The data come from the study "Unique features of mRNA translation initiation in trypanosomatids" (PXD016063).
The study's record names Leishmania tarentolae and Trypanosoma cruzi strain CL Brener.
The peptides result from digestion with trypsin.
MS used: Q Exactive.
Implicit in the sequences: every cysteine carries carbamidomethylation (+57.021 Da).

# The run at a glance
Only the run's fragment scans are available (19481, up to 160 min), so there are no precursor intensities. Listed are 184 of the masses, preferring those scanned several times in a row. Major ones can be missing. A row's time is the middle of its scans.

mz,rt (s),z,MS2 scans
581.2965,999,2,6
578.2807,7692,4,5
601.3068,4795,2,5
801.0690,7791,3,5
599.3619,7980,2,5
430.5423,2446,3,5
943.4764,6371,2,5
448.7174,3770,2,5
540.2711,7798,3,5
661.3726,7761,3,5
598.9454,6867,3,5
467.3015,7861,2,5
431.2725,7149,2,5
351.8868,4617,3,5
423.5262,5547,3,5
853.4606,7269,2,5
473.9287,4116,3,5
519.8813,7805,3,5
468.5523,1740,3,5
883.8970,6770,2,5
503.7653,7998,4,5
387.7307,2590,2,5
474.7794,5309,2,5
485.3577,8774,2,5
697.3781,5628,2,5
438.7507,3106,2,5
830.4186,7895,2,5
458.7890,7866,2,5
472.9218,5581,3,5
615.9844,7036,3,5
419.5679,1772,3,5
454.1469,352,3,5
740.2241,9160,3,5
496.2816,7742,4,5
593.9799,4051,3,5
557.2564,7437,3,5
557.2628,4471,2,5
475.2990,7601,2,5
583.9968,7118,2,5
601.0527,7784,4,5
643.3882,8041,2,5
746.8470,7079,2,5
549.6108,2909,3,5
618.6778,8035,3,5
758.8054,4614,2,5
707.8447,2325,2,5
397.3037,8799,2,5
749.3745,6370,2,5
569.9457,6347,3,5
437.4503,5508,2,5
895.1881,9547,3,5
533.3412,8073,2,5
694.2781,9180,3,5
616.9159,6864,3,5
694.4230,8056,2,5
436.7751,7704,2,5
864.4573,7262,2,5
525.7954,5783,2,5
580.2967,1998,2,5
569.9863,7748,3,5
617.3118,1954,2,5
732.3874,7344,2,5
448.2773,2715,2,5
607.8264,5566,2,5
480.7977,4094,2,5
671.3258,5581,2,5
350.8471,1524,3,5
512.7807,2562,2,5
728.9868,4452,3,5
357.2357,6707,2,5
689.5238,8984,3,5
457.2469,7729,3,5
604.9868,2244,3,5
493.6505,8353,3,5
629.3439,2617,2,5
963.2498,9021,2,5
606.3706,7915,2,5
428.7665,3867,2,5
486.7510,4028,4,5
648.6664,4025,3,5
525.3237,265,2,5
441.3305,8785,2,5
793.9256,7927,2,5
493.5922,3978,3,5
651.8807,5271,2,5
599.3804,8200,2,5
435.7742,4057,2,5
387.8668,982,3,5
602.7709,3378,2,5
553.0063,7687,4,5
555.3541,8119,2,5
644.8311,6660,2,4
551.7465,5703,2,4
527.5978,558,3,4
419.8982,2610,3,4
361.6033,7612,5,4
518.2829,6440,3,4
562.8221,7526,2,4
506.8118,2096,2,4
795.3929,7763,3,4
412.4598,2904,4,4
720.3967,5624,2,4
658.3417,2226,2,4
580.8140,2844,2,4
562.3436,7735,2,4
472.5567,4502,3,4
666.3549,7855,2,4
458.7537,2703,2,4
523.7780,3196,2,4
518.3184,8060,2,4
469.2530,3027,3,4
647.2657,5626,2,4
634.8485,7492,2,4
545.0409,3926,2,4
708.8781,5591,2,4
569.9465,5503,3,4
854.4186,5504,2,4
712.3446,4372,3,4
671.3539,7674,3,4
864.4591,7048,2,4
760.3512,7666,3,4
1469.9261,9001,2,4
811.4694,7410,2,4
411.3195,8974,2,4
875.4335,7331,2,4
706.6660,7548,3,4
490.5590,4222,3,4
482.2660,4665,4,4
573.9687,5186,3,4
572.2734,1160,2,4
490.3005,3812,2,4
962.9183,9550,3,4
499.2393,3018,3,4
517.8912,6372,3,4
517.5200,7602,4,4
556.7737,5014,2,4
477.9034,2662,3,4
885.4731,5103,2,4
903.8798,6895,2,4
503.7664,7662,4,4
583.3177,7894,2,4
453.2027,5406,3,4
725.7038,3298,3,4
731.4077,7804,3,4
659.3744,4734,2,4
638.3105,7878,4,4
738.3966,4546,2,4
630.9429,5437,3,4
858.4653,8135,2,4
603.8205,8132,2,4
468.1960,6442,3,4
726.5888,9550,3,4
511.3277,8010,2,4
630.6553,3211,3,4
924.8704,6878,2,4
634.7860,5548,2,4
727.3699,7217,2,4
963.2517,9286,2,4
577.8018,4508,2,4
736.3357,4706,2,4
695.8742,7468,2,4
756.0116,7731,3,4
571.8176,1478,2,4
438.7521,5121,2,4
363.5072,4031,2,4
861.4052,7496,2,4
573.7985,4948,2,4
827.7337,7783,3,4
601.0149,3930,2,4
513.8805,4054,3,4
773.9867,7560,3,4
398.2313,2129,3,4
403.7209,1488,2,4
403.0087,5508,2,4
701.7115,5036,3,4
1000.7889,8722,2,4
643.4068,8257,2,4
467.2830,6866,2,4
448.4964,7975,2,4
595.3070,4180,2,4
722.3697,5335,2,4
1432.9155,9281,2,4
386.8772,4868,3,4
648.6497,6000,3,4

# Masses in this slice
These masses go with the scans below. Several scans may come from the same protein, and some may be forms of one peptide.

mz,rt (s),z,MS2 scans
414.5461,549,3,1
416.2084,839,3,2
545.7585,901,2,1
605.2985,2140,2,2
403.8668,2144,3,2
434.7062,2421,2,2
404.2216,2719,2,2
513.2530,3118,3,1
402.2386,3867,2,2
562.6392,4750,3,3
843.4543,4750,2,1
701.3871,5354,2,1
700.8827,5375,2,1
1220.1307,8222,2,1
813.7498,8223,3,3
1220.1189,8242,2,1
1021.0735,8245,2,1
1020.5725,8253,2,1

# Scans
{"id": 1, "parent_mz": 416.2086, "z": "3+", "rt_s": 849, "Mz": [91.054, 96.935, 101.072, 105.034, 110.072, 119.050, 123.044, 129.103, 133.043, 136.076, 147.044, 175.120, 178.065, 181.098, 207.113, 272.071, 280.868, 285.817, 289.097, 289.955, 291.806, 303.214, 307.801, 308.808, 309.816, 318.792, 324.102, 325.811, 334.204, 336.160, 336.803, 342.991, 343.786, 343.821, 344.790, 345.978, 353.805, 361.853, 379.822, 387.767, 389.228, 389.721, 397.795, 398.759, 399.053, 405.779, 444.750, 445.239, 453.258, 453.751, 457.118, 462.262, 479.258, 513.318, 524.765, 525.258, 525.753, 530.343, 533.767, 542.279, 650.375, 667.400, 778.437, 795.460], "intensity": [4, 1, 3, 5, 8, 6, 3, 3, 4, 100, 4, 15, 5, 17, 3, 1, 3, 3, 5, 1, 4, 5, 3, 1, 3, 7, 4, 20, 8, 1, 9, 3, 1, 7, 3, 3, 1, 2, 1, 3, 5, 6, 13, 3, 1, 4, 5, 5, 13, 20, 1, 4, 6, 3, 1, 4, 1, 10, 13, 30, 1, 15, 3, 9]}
What it could be:
  YCQQHNLKR	confident
Protein: Eukaryotic translation initiation factor 3 subunit a (ECC02_001621, A0A7J6YG29, Trypanosoma cruzi)
Assignments:
175.120,y1
303.214,y2
530.343,y4
667.400,y5
334.204,y5^2
795.460,y6
462.262,y7^2
542.279,y8^2
361.853,y8^3
324.102,b2
513.318,y4-NH3
650.375,y5-NH3
778.437,y6-NH3
389.721,y6-NH3^2
453.751,y7-NH3^2
533.767,y8-NH3^2
289.097,internal CQ
101.072,imm. Q
110.072,imm. H
133.043,imm. C(cam)
136.076,imm. Y

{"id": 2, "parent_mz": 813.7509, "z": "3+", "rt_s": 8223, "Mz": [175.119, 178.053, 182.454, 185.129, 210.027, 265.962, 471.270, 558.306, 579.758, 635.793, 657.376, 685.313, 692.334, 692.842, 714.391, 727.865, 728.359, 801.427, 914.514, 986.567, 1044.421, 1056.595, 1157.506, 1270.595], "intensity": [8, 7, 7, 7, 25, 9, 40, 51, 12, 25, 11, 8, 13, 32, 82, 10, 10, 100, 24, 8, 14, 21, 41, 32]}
What it could be:
  ATGENPSEEELILAALSGVSPAQR	fairly confident
Protein: Eukaryotic translation initiation factor 3 subunit a (ECC02_001621, A0A7J6YG29, Trypanosoma cruzi)
Assignments:
175.119,y1
471.270,y4
558.306,y5
657.376,y6
714.391,y7
801.427,y8
914.514,y9
1056.595,y11
1044.421,b10
1157.506,b11
1270.595,b12
185.129,internal LA
685.313,internal PSEEEL

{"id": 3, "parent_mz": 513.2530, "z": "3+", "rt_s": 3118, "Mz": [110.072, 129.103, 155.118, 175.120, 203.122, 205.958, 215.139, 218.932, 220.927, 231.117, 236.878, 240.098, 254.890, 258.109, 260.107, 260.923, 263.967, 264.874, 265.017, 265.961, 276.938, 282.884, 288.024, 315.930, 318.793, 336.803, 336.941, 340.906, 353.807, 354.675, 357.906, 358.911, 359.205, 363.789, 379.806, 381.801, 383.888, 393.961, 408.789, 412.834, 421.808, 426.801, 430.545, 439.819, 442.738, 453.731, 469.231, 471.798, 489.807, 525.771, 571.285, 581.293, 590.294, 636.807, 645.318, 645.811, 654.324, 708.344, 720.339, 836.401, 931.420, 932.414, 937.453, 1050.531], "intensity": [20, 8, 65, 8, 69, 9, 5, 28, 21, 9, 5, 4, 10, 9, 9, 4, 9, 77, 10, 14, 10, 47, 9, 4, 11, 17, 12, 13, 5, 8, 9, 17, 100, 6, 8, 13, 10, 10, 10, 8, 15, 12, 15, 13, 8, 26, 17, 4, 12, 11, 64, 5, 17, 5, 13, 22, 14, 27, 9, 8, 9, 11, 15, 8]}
What it could be:
  VMQEITQHPDPSR	confident
Protein: Eukaryotic translation initiation factor 3 subunit a (ECC02_001621, A0A7J6YG29, Trypanosoma cruzi)
Assignments:
175.120,y1
359.205,y3
571.285,y5
708.344,y6
354.675,y6^2
836.401,y7
937.453,y8
469.231,y8^2
1050.531,y9
525.771,y9^2
590.294,y10^2
654.324,y11^2
231.117,b2
581.293,y10-H2O^2
645.318,y11-H2O^2
645.811,y11-NH3^2
203.122,a2
215.139,internal IT
240.098,internal QE-H2O
258.109,internal QE
260.107,internal MQ
110.072,imm. H

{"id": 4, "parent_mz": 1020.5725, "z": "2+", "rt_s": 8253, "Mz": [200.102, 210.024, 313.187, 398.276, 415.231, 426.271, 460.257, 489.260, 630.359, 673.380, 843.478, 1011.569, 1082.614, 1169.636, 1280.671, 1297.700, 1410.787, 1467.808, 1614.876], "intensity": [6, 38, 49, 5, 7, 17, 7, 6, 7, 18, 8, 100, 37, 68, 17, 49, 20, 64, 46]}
What it could be:
  IAQLFGLQSAPAGLALWQR	confident
Protein: Eukaryotic translation initiation factor 3 subunit a (ECC02_001621, A0A7J6YG29, Trypanosoma cruzi)
Assignments:
489.260,y3
673.380,y5
843.478,y7
1011.569,y9
1082.614,y10
1169.636,y11
1297.700,y12
1410.787,y13
1467.808,y14
1614.876,y15
313.187,b3
426.271,b4
630.359,b6
1280.671,y12-NH3
398.276,a4
200.102,internal AQ
460.257,internal AQLF

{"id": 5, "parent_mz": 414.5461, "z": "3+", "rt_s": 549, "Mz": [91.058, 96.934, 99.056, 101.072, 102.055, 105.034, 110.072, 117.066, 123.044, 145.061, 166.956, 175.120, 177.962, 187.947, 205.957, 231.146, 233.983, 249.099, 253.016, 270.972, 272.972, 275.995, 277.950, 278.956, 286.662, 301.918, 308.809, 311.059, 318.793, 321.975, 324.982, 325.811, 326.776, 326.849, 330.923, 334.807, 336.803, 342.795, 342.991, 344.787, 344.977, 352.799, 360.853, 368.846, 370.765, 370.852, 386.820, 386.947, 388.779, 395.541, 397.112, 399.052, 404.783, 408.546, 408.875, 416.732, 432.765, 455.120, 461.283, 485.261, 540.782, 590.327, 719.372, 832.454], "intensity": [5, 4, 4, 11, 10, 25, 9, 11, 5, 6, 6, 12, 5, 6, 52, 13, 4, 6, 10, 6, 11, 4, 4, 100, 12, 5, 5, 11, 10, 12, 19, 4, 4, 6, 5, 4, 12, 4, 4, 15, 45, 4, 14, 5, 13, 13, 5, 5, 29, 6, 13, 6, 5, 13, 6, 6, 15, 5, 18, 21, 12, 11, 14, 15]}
What it could be:
  GSQHLEEGTKR	confident
Protein: Eukaryotic translation initiation factor 3 subunit a (ECC02_001621, A0A7J6YG29, Trypanosoma cruzi)
Assignments:
175.120,y1
461.283,y4
231.146,y4^2
590.327,y5
719.372,y6
832.454,y7
416.732,y7^2
485.261,y8^2
395.541,y10^3
145.061,b2
286.662,y5-H2O^2
540.782,y9-NH3^2
117.066,a2
408.546,precursor-H2O^3
408.875,precursor-NH3^3
101.072,imm. Q
102.055,imm. E
110.072,imm. H

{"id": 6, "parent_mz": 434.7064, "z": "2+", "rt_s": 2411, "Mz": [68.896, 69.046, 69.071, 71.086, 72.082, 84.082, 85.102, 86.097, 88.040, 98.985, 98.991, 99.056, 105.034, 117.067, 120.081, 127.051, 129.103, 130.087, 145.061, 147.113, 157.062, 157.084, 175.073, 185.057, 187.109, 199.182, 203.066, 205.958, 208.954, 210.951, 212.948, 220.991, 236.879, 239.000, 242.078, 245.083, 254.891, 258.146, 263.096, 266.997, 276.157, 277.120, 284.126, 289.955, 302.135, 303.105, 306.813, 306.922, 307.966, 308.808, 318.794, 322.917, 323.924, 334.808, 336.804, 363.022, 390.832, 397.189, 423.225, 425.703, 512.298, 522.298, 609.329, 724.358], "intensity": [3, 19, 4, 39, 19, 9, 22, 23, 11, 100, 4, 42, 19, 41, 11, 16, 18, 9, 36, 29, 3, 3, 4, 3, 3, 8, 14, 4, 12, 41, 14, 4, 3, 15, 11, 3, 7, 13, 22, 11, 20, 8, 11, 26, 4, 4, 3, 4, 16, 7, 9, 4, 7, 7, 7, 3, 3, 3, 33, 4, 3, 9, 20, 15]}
What it could be:
  GSDSVFEK	confident
Protein: Eukaryotic translation initiation factor 3 subunit a (ECC02_001621, A0A7J6YG29, Trypanosoma cruzi)
Assignments:
147.113,y1
276.157,y2
423.225,y3
522.298,y4
609.329,y5
724.358,y6
145.061,b2
129.103,y1-H2O
130.087,y1-NH3
258.146,y2-H2O
397.189,y7-H2O^2
127.051,b2-H2O
242.078,b3-H2O
117.067,a2
425.703,precursor-H2O^2
284.126,internal DSV-H2O
302.135,internal DSV
72.082,imm. V
84.082,imm. K-NH3
88.040,imm. D
120.081,imm. F

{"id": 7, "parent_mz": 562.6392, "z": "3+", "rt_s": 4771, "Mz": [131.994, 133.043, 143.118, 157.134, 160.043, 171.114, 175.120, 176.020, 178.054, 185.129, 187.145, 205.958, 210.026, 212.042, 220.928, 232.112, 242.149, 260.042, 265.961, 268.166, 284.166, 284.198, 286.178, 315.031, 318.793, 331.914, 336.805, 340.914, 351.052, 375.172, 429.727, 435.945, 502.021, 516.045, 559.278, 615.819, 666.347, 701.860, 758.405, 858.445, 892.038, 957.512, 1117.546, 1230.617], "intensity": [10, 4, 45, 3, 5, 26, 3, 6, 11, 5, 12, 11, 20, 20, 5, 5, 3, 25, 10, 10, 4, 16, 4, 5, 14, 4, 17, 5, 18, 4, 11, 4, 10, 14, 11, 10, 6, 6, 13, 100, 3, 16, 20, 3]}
What it could be:
  AVLATLCVPNTNKER	confident
Protein: Eukaryotic translation initiation factor 3 subunit a (ECC02_001621, A0A7J6YG29, Trypanosoma cruzi)
Assignments:
175.120,y1
858.445,y7
429.727,y7^2
957.512,y8
1117.546,y9
559.278,y9^2
615.819,y10^2
666.347,y11^2
701.860,y12^2
758.405,y13^2
171.114,b2
284.198,b3
143.118,a2
157.134,internal LA-CO
185.129,internal LA
268.166,internal LAT-H2O
286.178,internal LAT
375.172,internal TLC
133.043,imm. C(cam)

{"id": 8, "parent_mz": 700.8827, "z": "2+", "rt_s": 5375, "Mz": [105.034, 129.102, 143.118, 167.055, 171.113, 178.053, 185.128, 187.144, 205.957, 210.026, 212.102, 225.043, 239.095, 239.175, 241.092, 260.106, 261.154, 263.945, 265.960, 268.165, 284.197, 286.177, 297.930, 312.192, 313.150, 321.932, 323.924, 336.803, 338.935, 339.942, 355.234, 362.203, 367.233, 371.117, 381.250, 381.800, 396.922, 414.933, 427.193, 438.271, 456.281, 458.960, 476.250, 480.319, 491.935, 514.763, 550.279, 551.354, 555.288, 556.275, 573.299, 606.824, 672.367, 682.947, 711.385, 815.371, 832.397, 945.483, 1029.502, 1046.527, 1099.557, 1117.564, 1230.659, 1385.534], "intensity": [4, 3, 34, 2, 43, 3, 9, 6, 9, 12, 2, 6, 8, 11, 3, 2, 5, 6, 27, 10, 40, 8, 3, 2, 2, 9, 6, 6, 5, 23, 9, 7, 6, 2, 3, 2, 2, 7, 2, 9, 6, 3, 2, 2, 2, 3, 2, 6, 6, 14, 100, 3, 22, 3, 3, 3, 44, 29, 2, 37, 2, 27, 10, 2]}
Relative to scan 7, this peptide measures about 285.14 Da lighter. Shared peaks include scan 7's b2 and b3. Shifted by that mass: scan 7's y7 to 573.299 (y5 here), y8 to 672.367 (y6 here), y9 to 832.397 (y7 here).
What it could be:
  AVLATLCVPNTNK	confident
Protein: Eukaryotic translation initiation factor 3 subunit a (ECC02_001621, A0A7J6YG29, Trypanosoma cruzi)
Assignments:
261.154,y2
362.203,y3
476.250,y4
573.299,y5
672.367,y6
832.397,y7
945.483,y8
1046.527,y9
1117.564,y10
1230.659,y11
171.113,b2
284.197,b3
355.234,b4
456.281,b5
129.102,y1-H2O
555.288,y5-H2O
556.275,y5-NH3
815.371,y7-NH3
1029.502,y9-NH3
514.763,y9-H2O^2
1099.557,y10-H2O
550.279,y10-H2O^2
606.824,y11-H2O^2
438.271,b5-H2O
551.354,b6-H2O
711.385,b7-H2O
143.118,a2
185.128,internal LA
212.102,internal PN
260.106,internal CV
268.165,internal LAT-H2O
286.177,internal LAT
313.150,internal PNT
427.193,internal PNTN

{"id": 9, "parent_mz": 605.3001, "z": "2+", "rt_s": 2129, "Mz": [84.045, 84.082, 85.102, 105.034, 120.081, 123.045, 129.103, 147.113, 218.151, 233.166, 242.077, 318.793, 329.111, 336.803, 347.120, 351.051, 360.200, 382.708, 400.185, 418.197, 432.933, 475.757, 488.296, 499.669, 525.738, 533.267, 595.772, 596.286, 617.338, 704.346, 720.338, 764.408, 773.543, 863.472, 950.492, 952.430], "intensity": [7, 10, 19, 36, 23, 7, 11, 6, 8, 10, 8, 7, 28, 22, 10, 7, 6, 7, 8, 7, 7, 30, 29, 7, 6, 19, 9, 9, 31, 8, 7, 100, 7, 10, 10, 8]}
Compared with scan 6, the neutral mass is about 341.19 Da heavier. Shifted by that mass: that scan's y1 to 488.296 (y4 here), y2 to 617.338 (y5 here), y3 to 764.408 (y6 here), y4 to 863.472 (y7 here).
What it could be:
  GSDSVFEKNAR	fairly confident
Protein: Eukaryotic translation initiation factor 3 subunit a (ECC02_001621, A0A7J6YG29, Trypanosoma cruzi)
Assignments:
360.200,y3
488.296,y4
617.338,y5
764.408,y6
382.708,y6^2
863.472,y7
475.757,y8^2
533.267,y9^2
347.120,b4
242.077,b3-H2O
329.111,b4-H2O
596.286,precursor-H2O^2
84.045,imm. E-H2O
84.082,imm. K-NH3
120.081,imm. F

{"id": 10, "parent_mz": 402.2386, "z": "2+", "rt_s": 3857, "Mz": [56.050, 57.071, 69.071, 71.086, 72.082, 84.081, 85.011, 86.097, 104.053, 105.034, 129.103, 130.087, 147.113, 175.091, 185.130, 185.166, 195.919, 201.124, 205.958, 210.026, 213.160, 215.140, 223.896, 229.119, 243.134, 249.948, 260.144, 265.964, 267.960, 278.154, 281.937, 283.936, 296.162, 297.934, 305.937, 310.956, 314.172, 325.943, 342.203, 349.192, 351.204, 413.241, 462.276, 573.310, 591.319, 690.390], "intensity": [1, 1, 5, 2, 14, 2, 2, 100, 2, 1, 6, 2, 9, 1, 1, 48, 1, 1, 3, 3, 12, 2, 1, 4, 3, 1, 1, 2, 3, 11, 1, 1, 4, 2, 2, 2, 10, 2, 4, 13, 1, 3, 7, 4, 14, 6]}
What it could be:
  IVEIAMK	confident
Protein: Eukaryotic translation initiation factor 3 subunit a (ECC02_001621, A0A7J6YG29, Trypanosoma cruzi)
Assignments:
147.113,y1
278.154,y2
349.192,y3
462.276,y4
591.319,y5
296.162,y5^2
690.390,y6
213.160,b2
342.203,b3
129.103,y1-H2O
130.087,y1-NH3
260.144,y2-H2O
573.310,y5-H2O
185.166,a2
185.130,internal IA
201.124,internal VE-CO
215.140,internal EI-CO
229.119,internal VE
243.134,internal EI
314.172,internal EIA
413.241,internal VEIA
72.082,imm. V
84.081,imm. K-NH3
86.097,imm. L/I
104.053,imm. M

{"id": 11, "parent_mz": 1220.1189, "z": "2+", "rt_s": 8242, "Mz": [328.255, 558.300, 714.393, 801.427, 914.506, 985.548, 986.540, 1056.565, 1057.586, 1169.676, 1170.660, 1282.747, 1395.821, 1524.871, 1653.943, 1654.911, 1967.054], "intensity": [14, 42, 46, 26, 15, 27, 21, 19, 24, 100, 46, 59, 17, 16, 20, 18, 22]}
The same neutral mass as scan 2, at another charge and at about the same time. Shared peaks include scan 2's y5, y7, y8 and y9.
What it could be:
  ATGENPSEEELILAALSGVSPAQR	confident
Protein: Eukaryotic translation initiation factor 3 subunit a (ECC02_001621, A0A7J6YG29, Trypanosoma cruzi)
Assignments:
558.300,y5
714.393,y7
801.427,y8
914.506,y9
985.548,y10
1056.565,y11
1169.676,y12
1282.747,y13
1395.821,y14
1524.871,y15
1653.943,y16
1967.054,y19

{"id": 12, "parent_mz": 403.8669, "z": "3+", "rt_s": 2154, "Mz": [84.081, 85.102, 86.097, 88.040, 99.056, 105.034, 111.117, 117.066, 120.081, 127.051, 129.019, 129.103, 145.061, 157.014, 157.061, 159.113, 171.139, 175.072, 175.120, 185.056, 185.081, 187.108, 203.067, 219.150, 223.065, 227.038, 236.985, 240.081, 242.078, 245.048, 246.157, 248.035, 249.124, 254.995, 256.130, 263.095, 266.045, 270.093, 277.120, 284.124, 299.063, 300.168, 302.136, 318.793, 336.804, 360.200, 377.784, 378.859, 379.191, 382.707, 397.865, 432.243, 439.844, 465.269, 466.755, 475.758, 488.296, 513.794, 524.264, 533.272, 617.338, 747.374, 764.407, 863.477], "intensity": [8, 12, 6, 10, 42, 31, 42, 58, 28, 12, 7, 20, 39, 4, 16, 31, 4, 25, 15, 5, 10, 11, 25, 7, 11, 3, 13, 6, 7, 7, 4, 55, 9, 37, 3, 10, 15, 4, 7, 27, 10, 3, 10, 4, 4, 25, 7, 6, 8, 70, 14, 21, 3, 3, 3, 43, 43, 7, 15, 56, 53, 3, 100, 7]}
The same neutral mass as scan 9, in a different charge state and at about the same time. The peaks in common include scan 9's y3, y4, y5, y6, y6^2, y7, y8^2 and y9^2.
What it could be:
  GSDSVFEKNAR	confident
Protein: Eukaryotic translation initiation factor 3 subunit a (ECC02_001621, A0A7J6YG29, Trypanosoma cruzi)
Assignments:
175.120,y1
246.157,y2
360.200,y3
488.296,y4
617.338,y5
764.407,y6
382.707,y6^2
863.477,y7
432.243,y7^2
475.758,y8^2
533.272,y9^2
145.061,b2
300.168,y5-H2O^2
747.374,y6-NH3
466.755,y8-H2O^2
524.264,y9-H2O^2
127.051,b2-H2O
242.078,b3-H2O
117.066,a2
397.865,precursor-H2O^3
159.113,internal SV-CO
175.072,internal SD-CO
185.056,internal SD-H2O
187.108,internal SV
203.067,internal SD
249.124,internal FE-CO
277.120,internal FE
284.124,internal DSV-H2O
302.136,internal DSV
84.081,imm. K-NH3
88.040,imm. D
120.081,imm. F

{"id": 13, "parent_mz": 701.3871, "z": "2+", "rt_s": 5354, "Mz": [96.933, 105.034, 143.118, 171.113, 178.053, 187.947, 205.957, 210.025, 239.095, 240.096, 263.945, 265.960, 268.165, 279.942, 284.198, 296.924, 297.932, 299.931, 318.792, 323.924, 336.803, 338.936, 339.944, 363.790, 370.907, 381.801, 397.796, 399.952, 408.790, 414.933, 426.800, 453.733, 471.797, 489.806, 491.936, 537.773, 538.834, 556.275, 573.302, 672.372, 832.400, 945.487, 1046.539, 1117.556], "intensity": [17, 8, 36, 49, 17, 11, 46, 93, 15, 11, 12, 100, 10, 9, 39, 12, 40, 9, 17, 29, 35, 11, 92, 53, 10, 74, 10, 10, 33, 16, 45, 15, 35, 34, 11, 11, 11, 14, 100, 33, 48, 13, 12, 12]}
What it could be:
  AVLATLCVPNTNK with an M+1 precursor	confident
Protein: Eukaryotic translation initiation factor 3 subunit a (ECC02_001621, A0A7J6YG29, Trypanosoma cruzi)
Assignments:
573.302,y5
672.372,y6
832.400,y7
945.487,y8
1046.539,y9
1117.556,y10
171.113,b2
284.198,b3
556.275,y5-NH3
143.118,a2

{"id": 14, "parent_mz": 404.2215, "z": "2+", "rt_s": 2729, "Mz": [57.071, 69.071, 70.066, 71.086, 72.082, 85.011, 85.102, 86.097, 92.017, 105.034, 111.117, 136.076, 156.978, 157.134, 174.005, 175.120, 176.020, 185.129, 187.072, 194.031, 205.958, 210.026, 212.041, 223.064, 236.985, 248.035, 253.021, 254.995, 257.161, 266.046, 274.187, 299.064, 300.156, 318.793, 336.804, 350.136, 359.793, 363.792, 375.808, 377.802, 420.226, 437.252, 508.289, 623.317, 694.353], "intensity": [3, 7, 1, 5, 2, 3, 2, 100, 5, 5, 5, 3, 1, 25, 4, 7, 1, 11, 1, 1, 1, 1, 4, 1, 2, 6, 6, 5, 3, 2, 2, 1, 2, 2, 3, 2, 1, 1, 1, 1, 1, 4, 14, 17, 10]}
What it could be:
  IADAYVR	confident
Protein: Eukaryotic translation initiation factor 3 subunit a (ECC02_001621, A0A7J6YG29, Trypanosoma cruzi)
Assignments:
175.120,y1
274.187,y2
437.252,y3
508.289,y4
623.317,y5
694.353,y6
185.129,b2
300.156,b3
257.161,y2-NH3
420.226,y3-NH3
157.134,a2
187.072,internal AD
350.136,internal DAY
72.082,imm. V
86.097,imm. L/I
136.076,imm. Y

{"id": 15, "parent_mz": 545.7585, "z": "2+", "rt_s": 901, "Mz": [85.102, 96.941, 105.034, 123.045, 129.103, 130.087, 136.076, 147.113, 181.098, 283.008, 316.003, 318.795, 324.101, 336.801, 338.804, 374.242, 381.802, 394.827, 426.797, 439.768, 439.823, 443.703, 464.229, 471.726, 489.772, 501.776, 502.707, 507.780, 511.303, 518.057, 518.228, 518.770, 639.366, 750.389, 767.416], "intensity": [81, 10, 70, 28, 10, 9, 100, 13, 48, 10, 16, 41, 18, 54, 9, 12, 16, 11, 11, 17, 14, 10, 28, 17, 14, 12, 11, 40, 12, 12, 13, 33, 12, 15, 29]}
Compared with scan 1, this peptide measures about 156.10 Da lighter. Recurring here: scan 1's b2. Shifted by that mass, divided by the ion's charge: that scan's y2 to 147.113 (y1 here), y4 to 374.242 (y3 here), y5 to 511.303 (y4 here), y6 to 639.366 (y5 here), y8^2 to 464.229 (y7^2 here).
What it could be:
  YCQQHNLK	confident
Protein: Eukaryotic translation initiation factor 3 subunit a (ECC02_001621, A0A7J6YG29, Trypanosoma cruzi)
Assignments:
147.113,y1
374.242,y3
511.303,y4
639.366,y5
767.416,y6
464.229,y7^2
324.101,b2
129.103,y1-H2O
130.087,y1-NH3
750.389,y6-NH3
136.076,imm. Y

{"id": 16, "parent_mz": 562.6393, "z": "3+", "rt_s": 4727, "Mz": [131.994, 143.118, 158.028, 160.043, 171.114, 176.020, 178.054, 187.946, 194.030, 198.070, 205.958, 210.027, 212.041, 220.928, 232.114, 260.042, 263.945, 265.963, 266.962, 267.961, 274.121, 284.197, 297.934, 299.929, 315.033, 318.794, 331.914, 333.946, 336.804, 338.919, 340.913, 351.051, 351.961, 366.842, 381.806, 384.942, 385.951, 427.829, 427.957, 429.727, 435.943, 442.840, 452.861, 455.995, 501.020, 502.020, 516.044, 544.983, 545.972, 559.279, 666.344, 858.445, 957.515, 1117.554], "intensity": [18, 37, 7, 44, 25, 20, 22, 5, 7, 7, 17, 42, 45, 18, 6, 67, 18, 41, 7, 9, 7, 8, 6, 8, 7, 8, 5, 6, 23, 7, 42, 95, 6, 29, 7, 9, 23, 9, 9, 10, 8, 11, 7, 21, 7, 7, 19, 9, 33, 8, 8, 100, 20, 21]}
The same precursor as scan 7. Shared peaks include that scan's b2, b3, y7, y7^2, y8, y9, y9^2 and y11^2.
What it could be:
  AVLATLCVPNTNKER	fairly confident
Protein: Eukaryotic translation initiation factor 3 subunit a (ECC02_001621, A0A7J6YG29, Trypanosoma cruzi)
Assignments:
858.445,y7
429.727,y7^2
957.515,y8
1117.554,y9
559.279,y9^2
666.344,y11^2
171.114,b2
284.197,b3
143.118,a2

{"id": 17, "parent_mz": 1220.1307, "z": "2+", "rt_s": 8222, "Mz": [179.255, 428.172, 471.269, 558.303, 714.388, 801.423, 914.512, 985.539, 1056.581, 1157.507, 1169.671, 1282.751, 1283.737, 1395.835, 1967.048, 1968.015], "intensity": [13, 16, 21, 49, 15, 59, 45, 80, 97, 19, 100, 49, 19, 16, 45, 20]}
Same neutral mass as scan 2, in a different charge state and at about the same time. Recurring here: scan 2's b11, y4, y5, y7, y8, y9 and y11.
What it could be:
  ATGENPSEEELILAALSGVSPAQR	fairly confident
Protein: Eukaryotic translation initiation factor 3 subunit a (ECC02_001621, A0A7J6YG29, Trypanosoma cruzi)
Assignments:
471.269,y4
558.303,y5
714.388,y7
801.423,y8
914.512,y9
985.539,y10
1056.581,y11
1169.671,y12
1282.751,y13
1395.835,y14
1967.048,y19
1157.507,b11

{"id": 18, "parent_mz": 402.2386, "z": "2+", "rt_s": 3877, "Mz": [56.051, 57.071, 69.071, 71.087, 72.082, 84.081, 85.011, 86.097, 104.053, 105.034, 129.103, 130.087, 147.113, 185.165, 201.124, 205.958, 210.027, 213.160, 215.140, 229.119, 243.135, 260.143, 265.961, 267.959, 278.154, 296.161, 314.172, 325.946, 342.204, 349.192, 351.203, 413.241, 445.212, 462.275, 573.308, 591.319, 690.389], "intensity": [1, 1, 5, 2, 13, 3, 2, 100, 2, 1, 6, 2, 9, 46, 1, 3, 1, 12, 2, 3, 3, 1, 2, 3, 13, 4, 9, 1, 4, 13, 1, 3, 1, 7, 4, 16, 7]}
The same precursor as scan 10 and at about the same time. Recurring here: scan 10's b3, y1, y2, y3, y4, y5, y5^2 and y6.
What it could be:
  IVEIAMK	confident
Protein: Eukaryotic translation initiation factor 3 subunit a (ECC02_001621, A0A7J6YG29, Trypanosoma cruzi)
Assignments:
147.113,y1
278.154,y2
349.192,y3
462.275,y4
591.319,y5
296.161,y5^2
690.389,y6
213.160,b2
342.204,b3
129.103,y1-H2O
130.087,y1-NH3
260.143,y2-H2O
573.308,y5-H2O
185.165,a2
201.124,internal VE-CO
215.140,internal EI-CO
229.119,internal VE
243.135,internal EI
314.172,internal EIA
413.241,internal VEIA
445.212,internal EIAM
72.082,imm. V
84.081,imm. K-NH3
86.097,imm. L/I
104.053,imm. M

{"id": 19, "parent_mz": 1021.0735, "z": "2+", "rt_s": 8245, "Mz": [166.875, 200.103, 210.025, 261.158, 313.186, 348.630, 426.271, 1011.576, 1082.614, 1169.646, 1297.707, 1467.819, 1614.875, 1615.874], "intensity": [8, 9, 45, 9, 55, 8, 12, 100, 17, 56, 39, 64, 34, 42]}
What it could be:
  IAQLFGLQSAPAGLALWQR with an M+1 precursor	fairly confident
Protein: Eukaryotic translation initiation factor 3 subunit a (ECC02_001621, A0A7J6YG29, Trypanosoma cruzi)
Assignments:
1011.576,y9
1082.614,y10
1169.646,y11
1297.707,y12
1467.819,y14
1614.875,y15
313.186,b3
426.271,b4
200.103,internal AQ
1615.874,y15+i

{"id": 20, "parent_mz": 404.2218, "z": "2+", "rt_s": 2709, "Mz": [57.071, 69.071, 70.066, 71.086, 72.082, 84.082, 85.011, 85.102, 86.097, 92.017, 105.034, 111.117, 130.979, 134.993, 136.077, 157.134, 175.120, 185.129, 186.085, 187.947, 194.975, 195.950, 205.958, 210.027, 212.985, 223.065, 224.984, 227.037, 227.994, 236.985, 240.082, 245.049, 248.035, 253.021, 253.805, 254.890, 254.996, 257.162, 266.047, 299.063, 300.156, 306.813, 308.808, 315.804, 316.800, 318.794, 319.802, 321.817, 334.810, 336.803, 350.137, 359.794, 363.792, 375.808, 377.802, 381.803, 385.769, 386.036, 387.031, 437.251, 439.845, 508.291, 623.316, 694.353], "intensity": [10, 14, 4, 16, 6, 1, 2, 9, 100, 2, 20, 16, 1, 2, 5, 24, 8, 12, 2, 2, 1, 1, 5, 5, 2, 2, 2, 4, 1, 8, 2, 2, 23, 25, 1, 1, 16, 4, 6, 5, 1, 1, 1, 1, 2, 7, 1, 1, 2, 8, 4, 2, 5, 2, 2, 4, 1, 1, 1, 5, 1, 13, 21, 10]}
Same precursor as scan 14 and at about the same time. The peaks in common include that scan's b2, b3, y1, y3, y4, y5 and y6.
What it could be:
  IADAYVR	fairly confident
Protein: Eukaryotic translation initiation factor 3 subunit a (ECC02_001621, A0A7J6YG29, Trypanosoma cruzi)
Assignments:
175.120,y1
437.251,y3
508.291,y4
623.316,y5
694.353,y6
185.129,b2
300.156,b3
257.162,y2-NH3
157.134,a2
350.137,internal DAY
72.082,imm. V
86.097,imm. L/I
136.077,imm. Y

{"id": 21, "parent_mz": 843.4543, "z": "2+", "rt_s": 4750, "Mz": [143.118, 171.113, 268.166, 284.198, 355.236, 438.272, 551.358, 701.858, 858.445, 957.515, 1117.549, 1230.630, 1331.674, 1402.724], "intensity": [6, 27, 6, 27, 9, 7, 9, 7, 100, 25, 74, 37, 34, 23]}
The same neutral mass as scan 7, in a different charge state and at about the same time. Recurring here: that scan's b2, b3, y7, y8, y9 and y12^2.
What it could be:
  AVLATLCVPNTNKER	confident
Protein: Eukaryotic translation initiation factor 3 subunit a (ECC02_001621, A0A7J6YG29, Trypanosoma cruzi)
Assignments:
858.445,y7
957.515,y8
1117.549,y9
1230.630,y10
1331.674,y11
1402.724,y12
701.858,y12^2
171.113,b2
284.198,b3
355.236,b4
438.272,b5-H2O
551.358,b6-H2O
143.118,a2

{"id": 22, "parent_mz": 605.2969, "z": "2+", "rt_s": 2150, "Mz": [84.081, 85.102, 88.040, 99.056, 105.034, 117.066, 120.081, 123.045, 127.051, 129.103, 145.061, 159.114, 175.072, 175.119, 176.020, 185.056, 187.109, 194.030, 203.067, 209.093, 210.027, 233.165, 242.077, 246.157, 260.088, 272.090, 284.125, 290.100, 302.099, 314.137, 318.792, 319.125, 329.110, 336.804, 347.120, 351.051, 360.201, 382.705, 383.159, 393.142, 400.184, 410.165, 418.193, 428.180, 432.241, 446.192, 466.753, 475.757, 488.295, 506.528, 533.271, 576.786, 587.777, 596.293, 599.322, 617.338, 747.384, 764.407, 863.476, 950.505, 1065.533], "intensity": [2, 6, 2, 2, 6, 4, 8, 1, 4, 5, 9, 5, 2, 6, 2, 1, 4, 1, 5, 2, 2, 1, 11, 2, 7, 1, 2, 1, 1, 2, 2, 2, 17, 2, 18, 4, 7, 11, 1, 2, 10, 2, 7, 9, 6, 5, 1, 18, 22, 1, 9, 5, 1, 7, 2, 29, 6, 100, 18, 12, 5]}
Same neutral mass as scan 12, in a different charge state and at about the same time. Recurring here: that scan's y4, y5, y6, y6^2, y7, y7^2, y8^2 and y9^2.
What it could be:
  GSDSVFEKNAR	confident
Protein: Eukaryotic translation initiation factor 3 subunit a (ECC02_001621, A0A7J6YG29, Trypanosoma cruzi)
Assignments:
175.119,y1
246.157,y2
360.201,y3
488.295,y4
617.338,y5
764.407,y6
382.705,y6^2
863.476,y7
432.241,y7^2
950.505,y8
475.757,y8^2
1065.533,y9
533.271,y9^2
576.786,y10^2
145.061,b2
260.088,b3
347.120,b4
446.192,b5
599.322,y5-H2O
747.384,y6-NH3
466.753,y8-H2O^2
127.051,b2-H2O
242.077,b3-H2O
329.110,b4-H2O
428.180,b5-H2O
117.066,a2
319.125,a4
418.193,a5
596.293,precursor-H2O^2
159.114,internal SV-CO
175.072,internal SD-CO
185.056,internal SD-H2O
187.109,internal SV
203.067,internal SD
272.090,internal SDS-H2O
290.100,internal SDS
84.081,imm. K-NH3
88.040,imm. D
120.081,imm. F

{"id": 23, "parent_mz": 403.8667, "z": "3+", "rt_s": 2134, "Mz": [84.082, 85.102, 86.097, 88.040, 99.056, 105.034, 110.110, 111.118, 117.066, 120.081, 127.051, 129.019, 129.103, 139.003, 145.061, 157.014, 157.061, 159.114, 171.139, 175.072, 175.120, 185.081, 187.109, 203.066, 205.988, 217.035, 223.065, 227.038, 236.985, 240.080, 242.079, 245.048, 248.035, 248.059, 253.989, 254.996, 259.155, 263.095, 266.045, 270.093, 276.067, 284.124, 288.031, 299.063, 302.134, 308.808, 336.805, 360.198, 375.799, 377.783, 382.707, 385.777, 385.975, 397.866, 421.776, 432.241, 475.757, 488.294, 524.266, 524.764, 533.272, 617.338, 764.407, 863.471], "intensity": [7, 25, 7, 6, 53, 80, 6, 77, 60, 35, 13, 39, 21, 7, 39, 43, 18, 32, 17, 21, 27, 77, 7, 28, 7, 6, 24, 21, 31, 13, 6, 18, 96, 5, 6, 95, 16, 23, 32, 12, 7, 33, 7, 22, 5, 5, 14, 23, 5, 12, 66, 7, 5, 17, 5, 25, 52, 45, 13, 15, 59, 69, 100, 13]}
The same precursor as scan 12 and at about the same time. Shared peaks include scan 12's y4, y5, y6, y6^2, y7, y7^2, y8^2 and y9^2.
What it could be:
  GSDSVFEKNAR	confident
Protein: Eukaryotic translation initiation factor 3 subunit a (ECC02_001621, A0A7J6YG29, Trypanosoma cruzi)
Assignments:
175.120,y1
360.198,y3
488.294,y4
617.338,y5
764.407,y6
382.707,y6^2
863.471,y7
432.241,y7^2
475.757,y8^2
533.272,y9^2
145.061,b2
524.266,y9-H2O^2
127.051,b2-H2O
242.079,b3-H2O
117.066,a2
397.866,precursor-H2O^3
284.124,internal DSV-H2O
302.134,internal DSV
84.082,imm. K-NH3
88.040,imm. D
120.081,imm. F
524.764,y9-H2O^2+i

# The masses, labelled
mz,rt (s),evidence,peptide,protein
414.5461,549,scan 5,GSQHLEEGTKR,Eukaryotic translation initiation factor 3 subunit a (A0A7J6YG29)
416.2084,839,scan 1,YCQQHNLKR,Eukaryotic translation initiation factor 3 subunit a (A0A7J6YG29)
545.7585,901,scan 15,YCQQHNLK,Eukaryotic translation initiation factor 3 subunit a (A0A7J6YG29)
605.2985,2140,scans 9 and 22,GSDSVFEKNAR,Eukaryotic translation initiation factor 3 subunit a (A0A7J6YG29)
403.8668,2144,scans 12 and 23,GSDSVFEKNAR,Eukaryotic translation initiation factor 3 subunit a (A0A7J6YG29)
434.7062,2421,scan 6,GSDSVFEK,Eukaryotic translation initiation factor 3 subunit a (A0A7J6YG29)
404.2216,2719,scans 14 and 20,IADAYVR,Eukaryotic translation initiation factor 3 subunit a (A0A7J6YG29)
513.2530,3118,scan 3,VMQEITQHPDPSR,Eukaryotic translation initiation factor 3 subunit a (A0A7J6YG29)
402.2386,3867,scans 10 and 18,IVEIAMK,Eukaryotic translation initiation factor 3 subunit a (A0A7J6YG29)
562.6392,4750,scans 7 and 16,AVLATLCVPNTNKER,Eukaryotic translation initiation factor 3 subunit a (A0A7J6YG29)
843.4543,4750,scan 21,AVLATLCVPNTNKER,Eukaryotic translation initiation factor 3 subunit a (A0A7J6YG29)
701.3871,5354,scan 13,AVLATLCVPNTNK with an M+1 precursor,Eukaryotic translation initiation factor 3 subunit a (A0A7J6YG29)
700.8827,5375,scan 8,AVLATLCVPNTNK,Eukaryotic translation initiation factor 3 subunit a (A0A7J6YG29)
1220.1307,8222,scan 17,ATGENPSEEELILAALSGVSPAQR,Eukaryotic translation initiation factor 3 subunit a (A0A7J6YG29)
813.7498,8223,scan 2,ATGENPSEEELILAALSGVSPAQR,Eukaryotic translation initiation factor 3 subunit a (A0A7J6YG29)
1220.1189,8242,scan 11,ATGENPSEEELILAALSGVSPAQR,Eukaryotic translation initiation factor 3 subunit a (A0A7J6YG29)
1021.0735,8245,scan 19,IAQLFGLQSAPAGLALWQR with an M+1 precursor,Eukaryotic translation initiation factor 3 subunit a (A0A7J6YG29)
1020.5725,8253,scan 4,IAQLFGLQSAPAGLALWQR,Eukaryotic translation initiation factor 3 subunit a (A0A7J6YG29)

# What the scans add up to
- Scans 1, 2, 3, 4, 5, 6, 7, 8, 9, 10, 11, 12, 13, 14, 15, 16, 17, 18, 19, 20, 21, 22 and 23: 12 peptides of Eukaryotic translation initiation factor 3 subunit a (ECC02_001621, A0A7J6YG29, Trypanosoma cruzi). These scans cover residues 80-97, 112-135, 181-189, 194-200, 275-287, 334-348 and 354-383 of its 762 residues.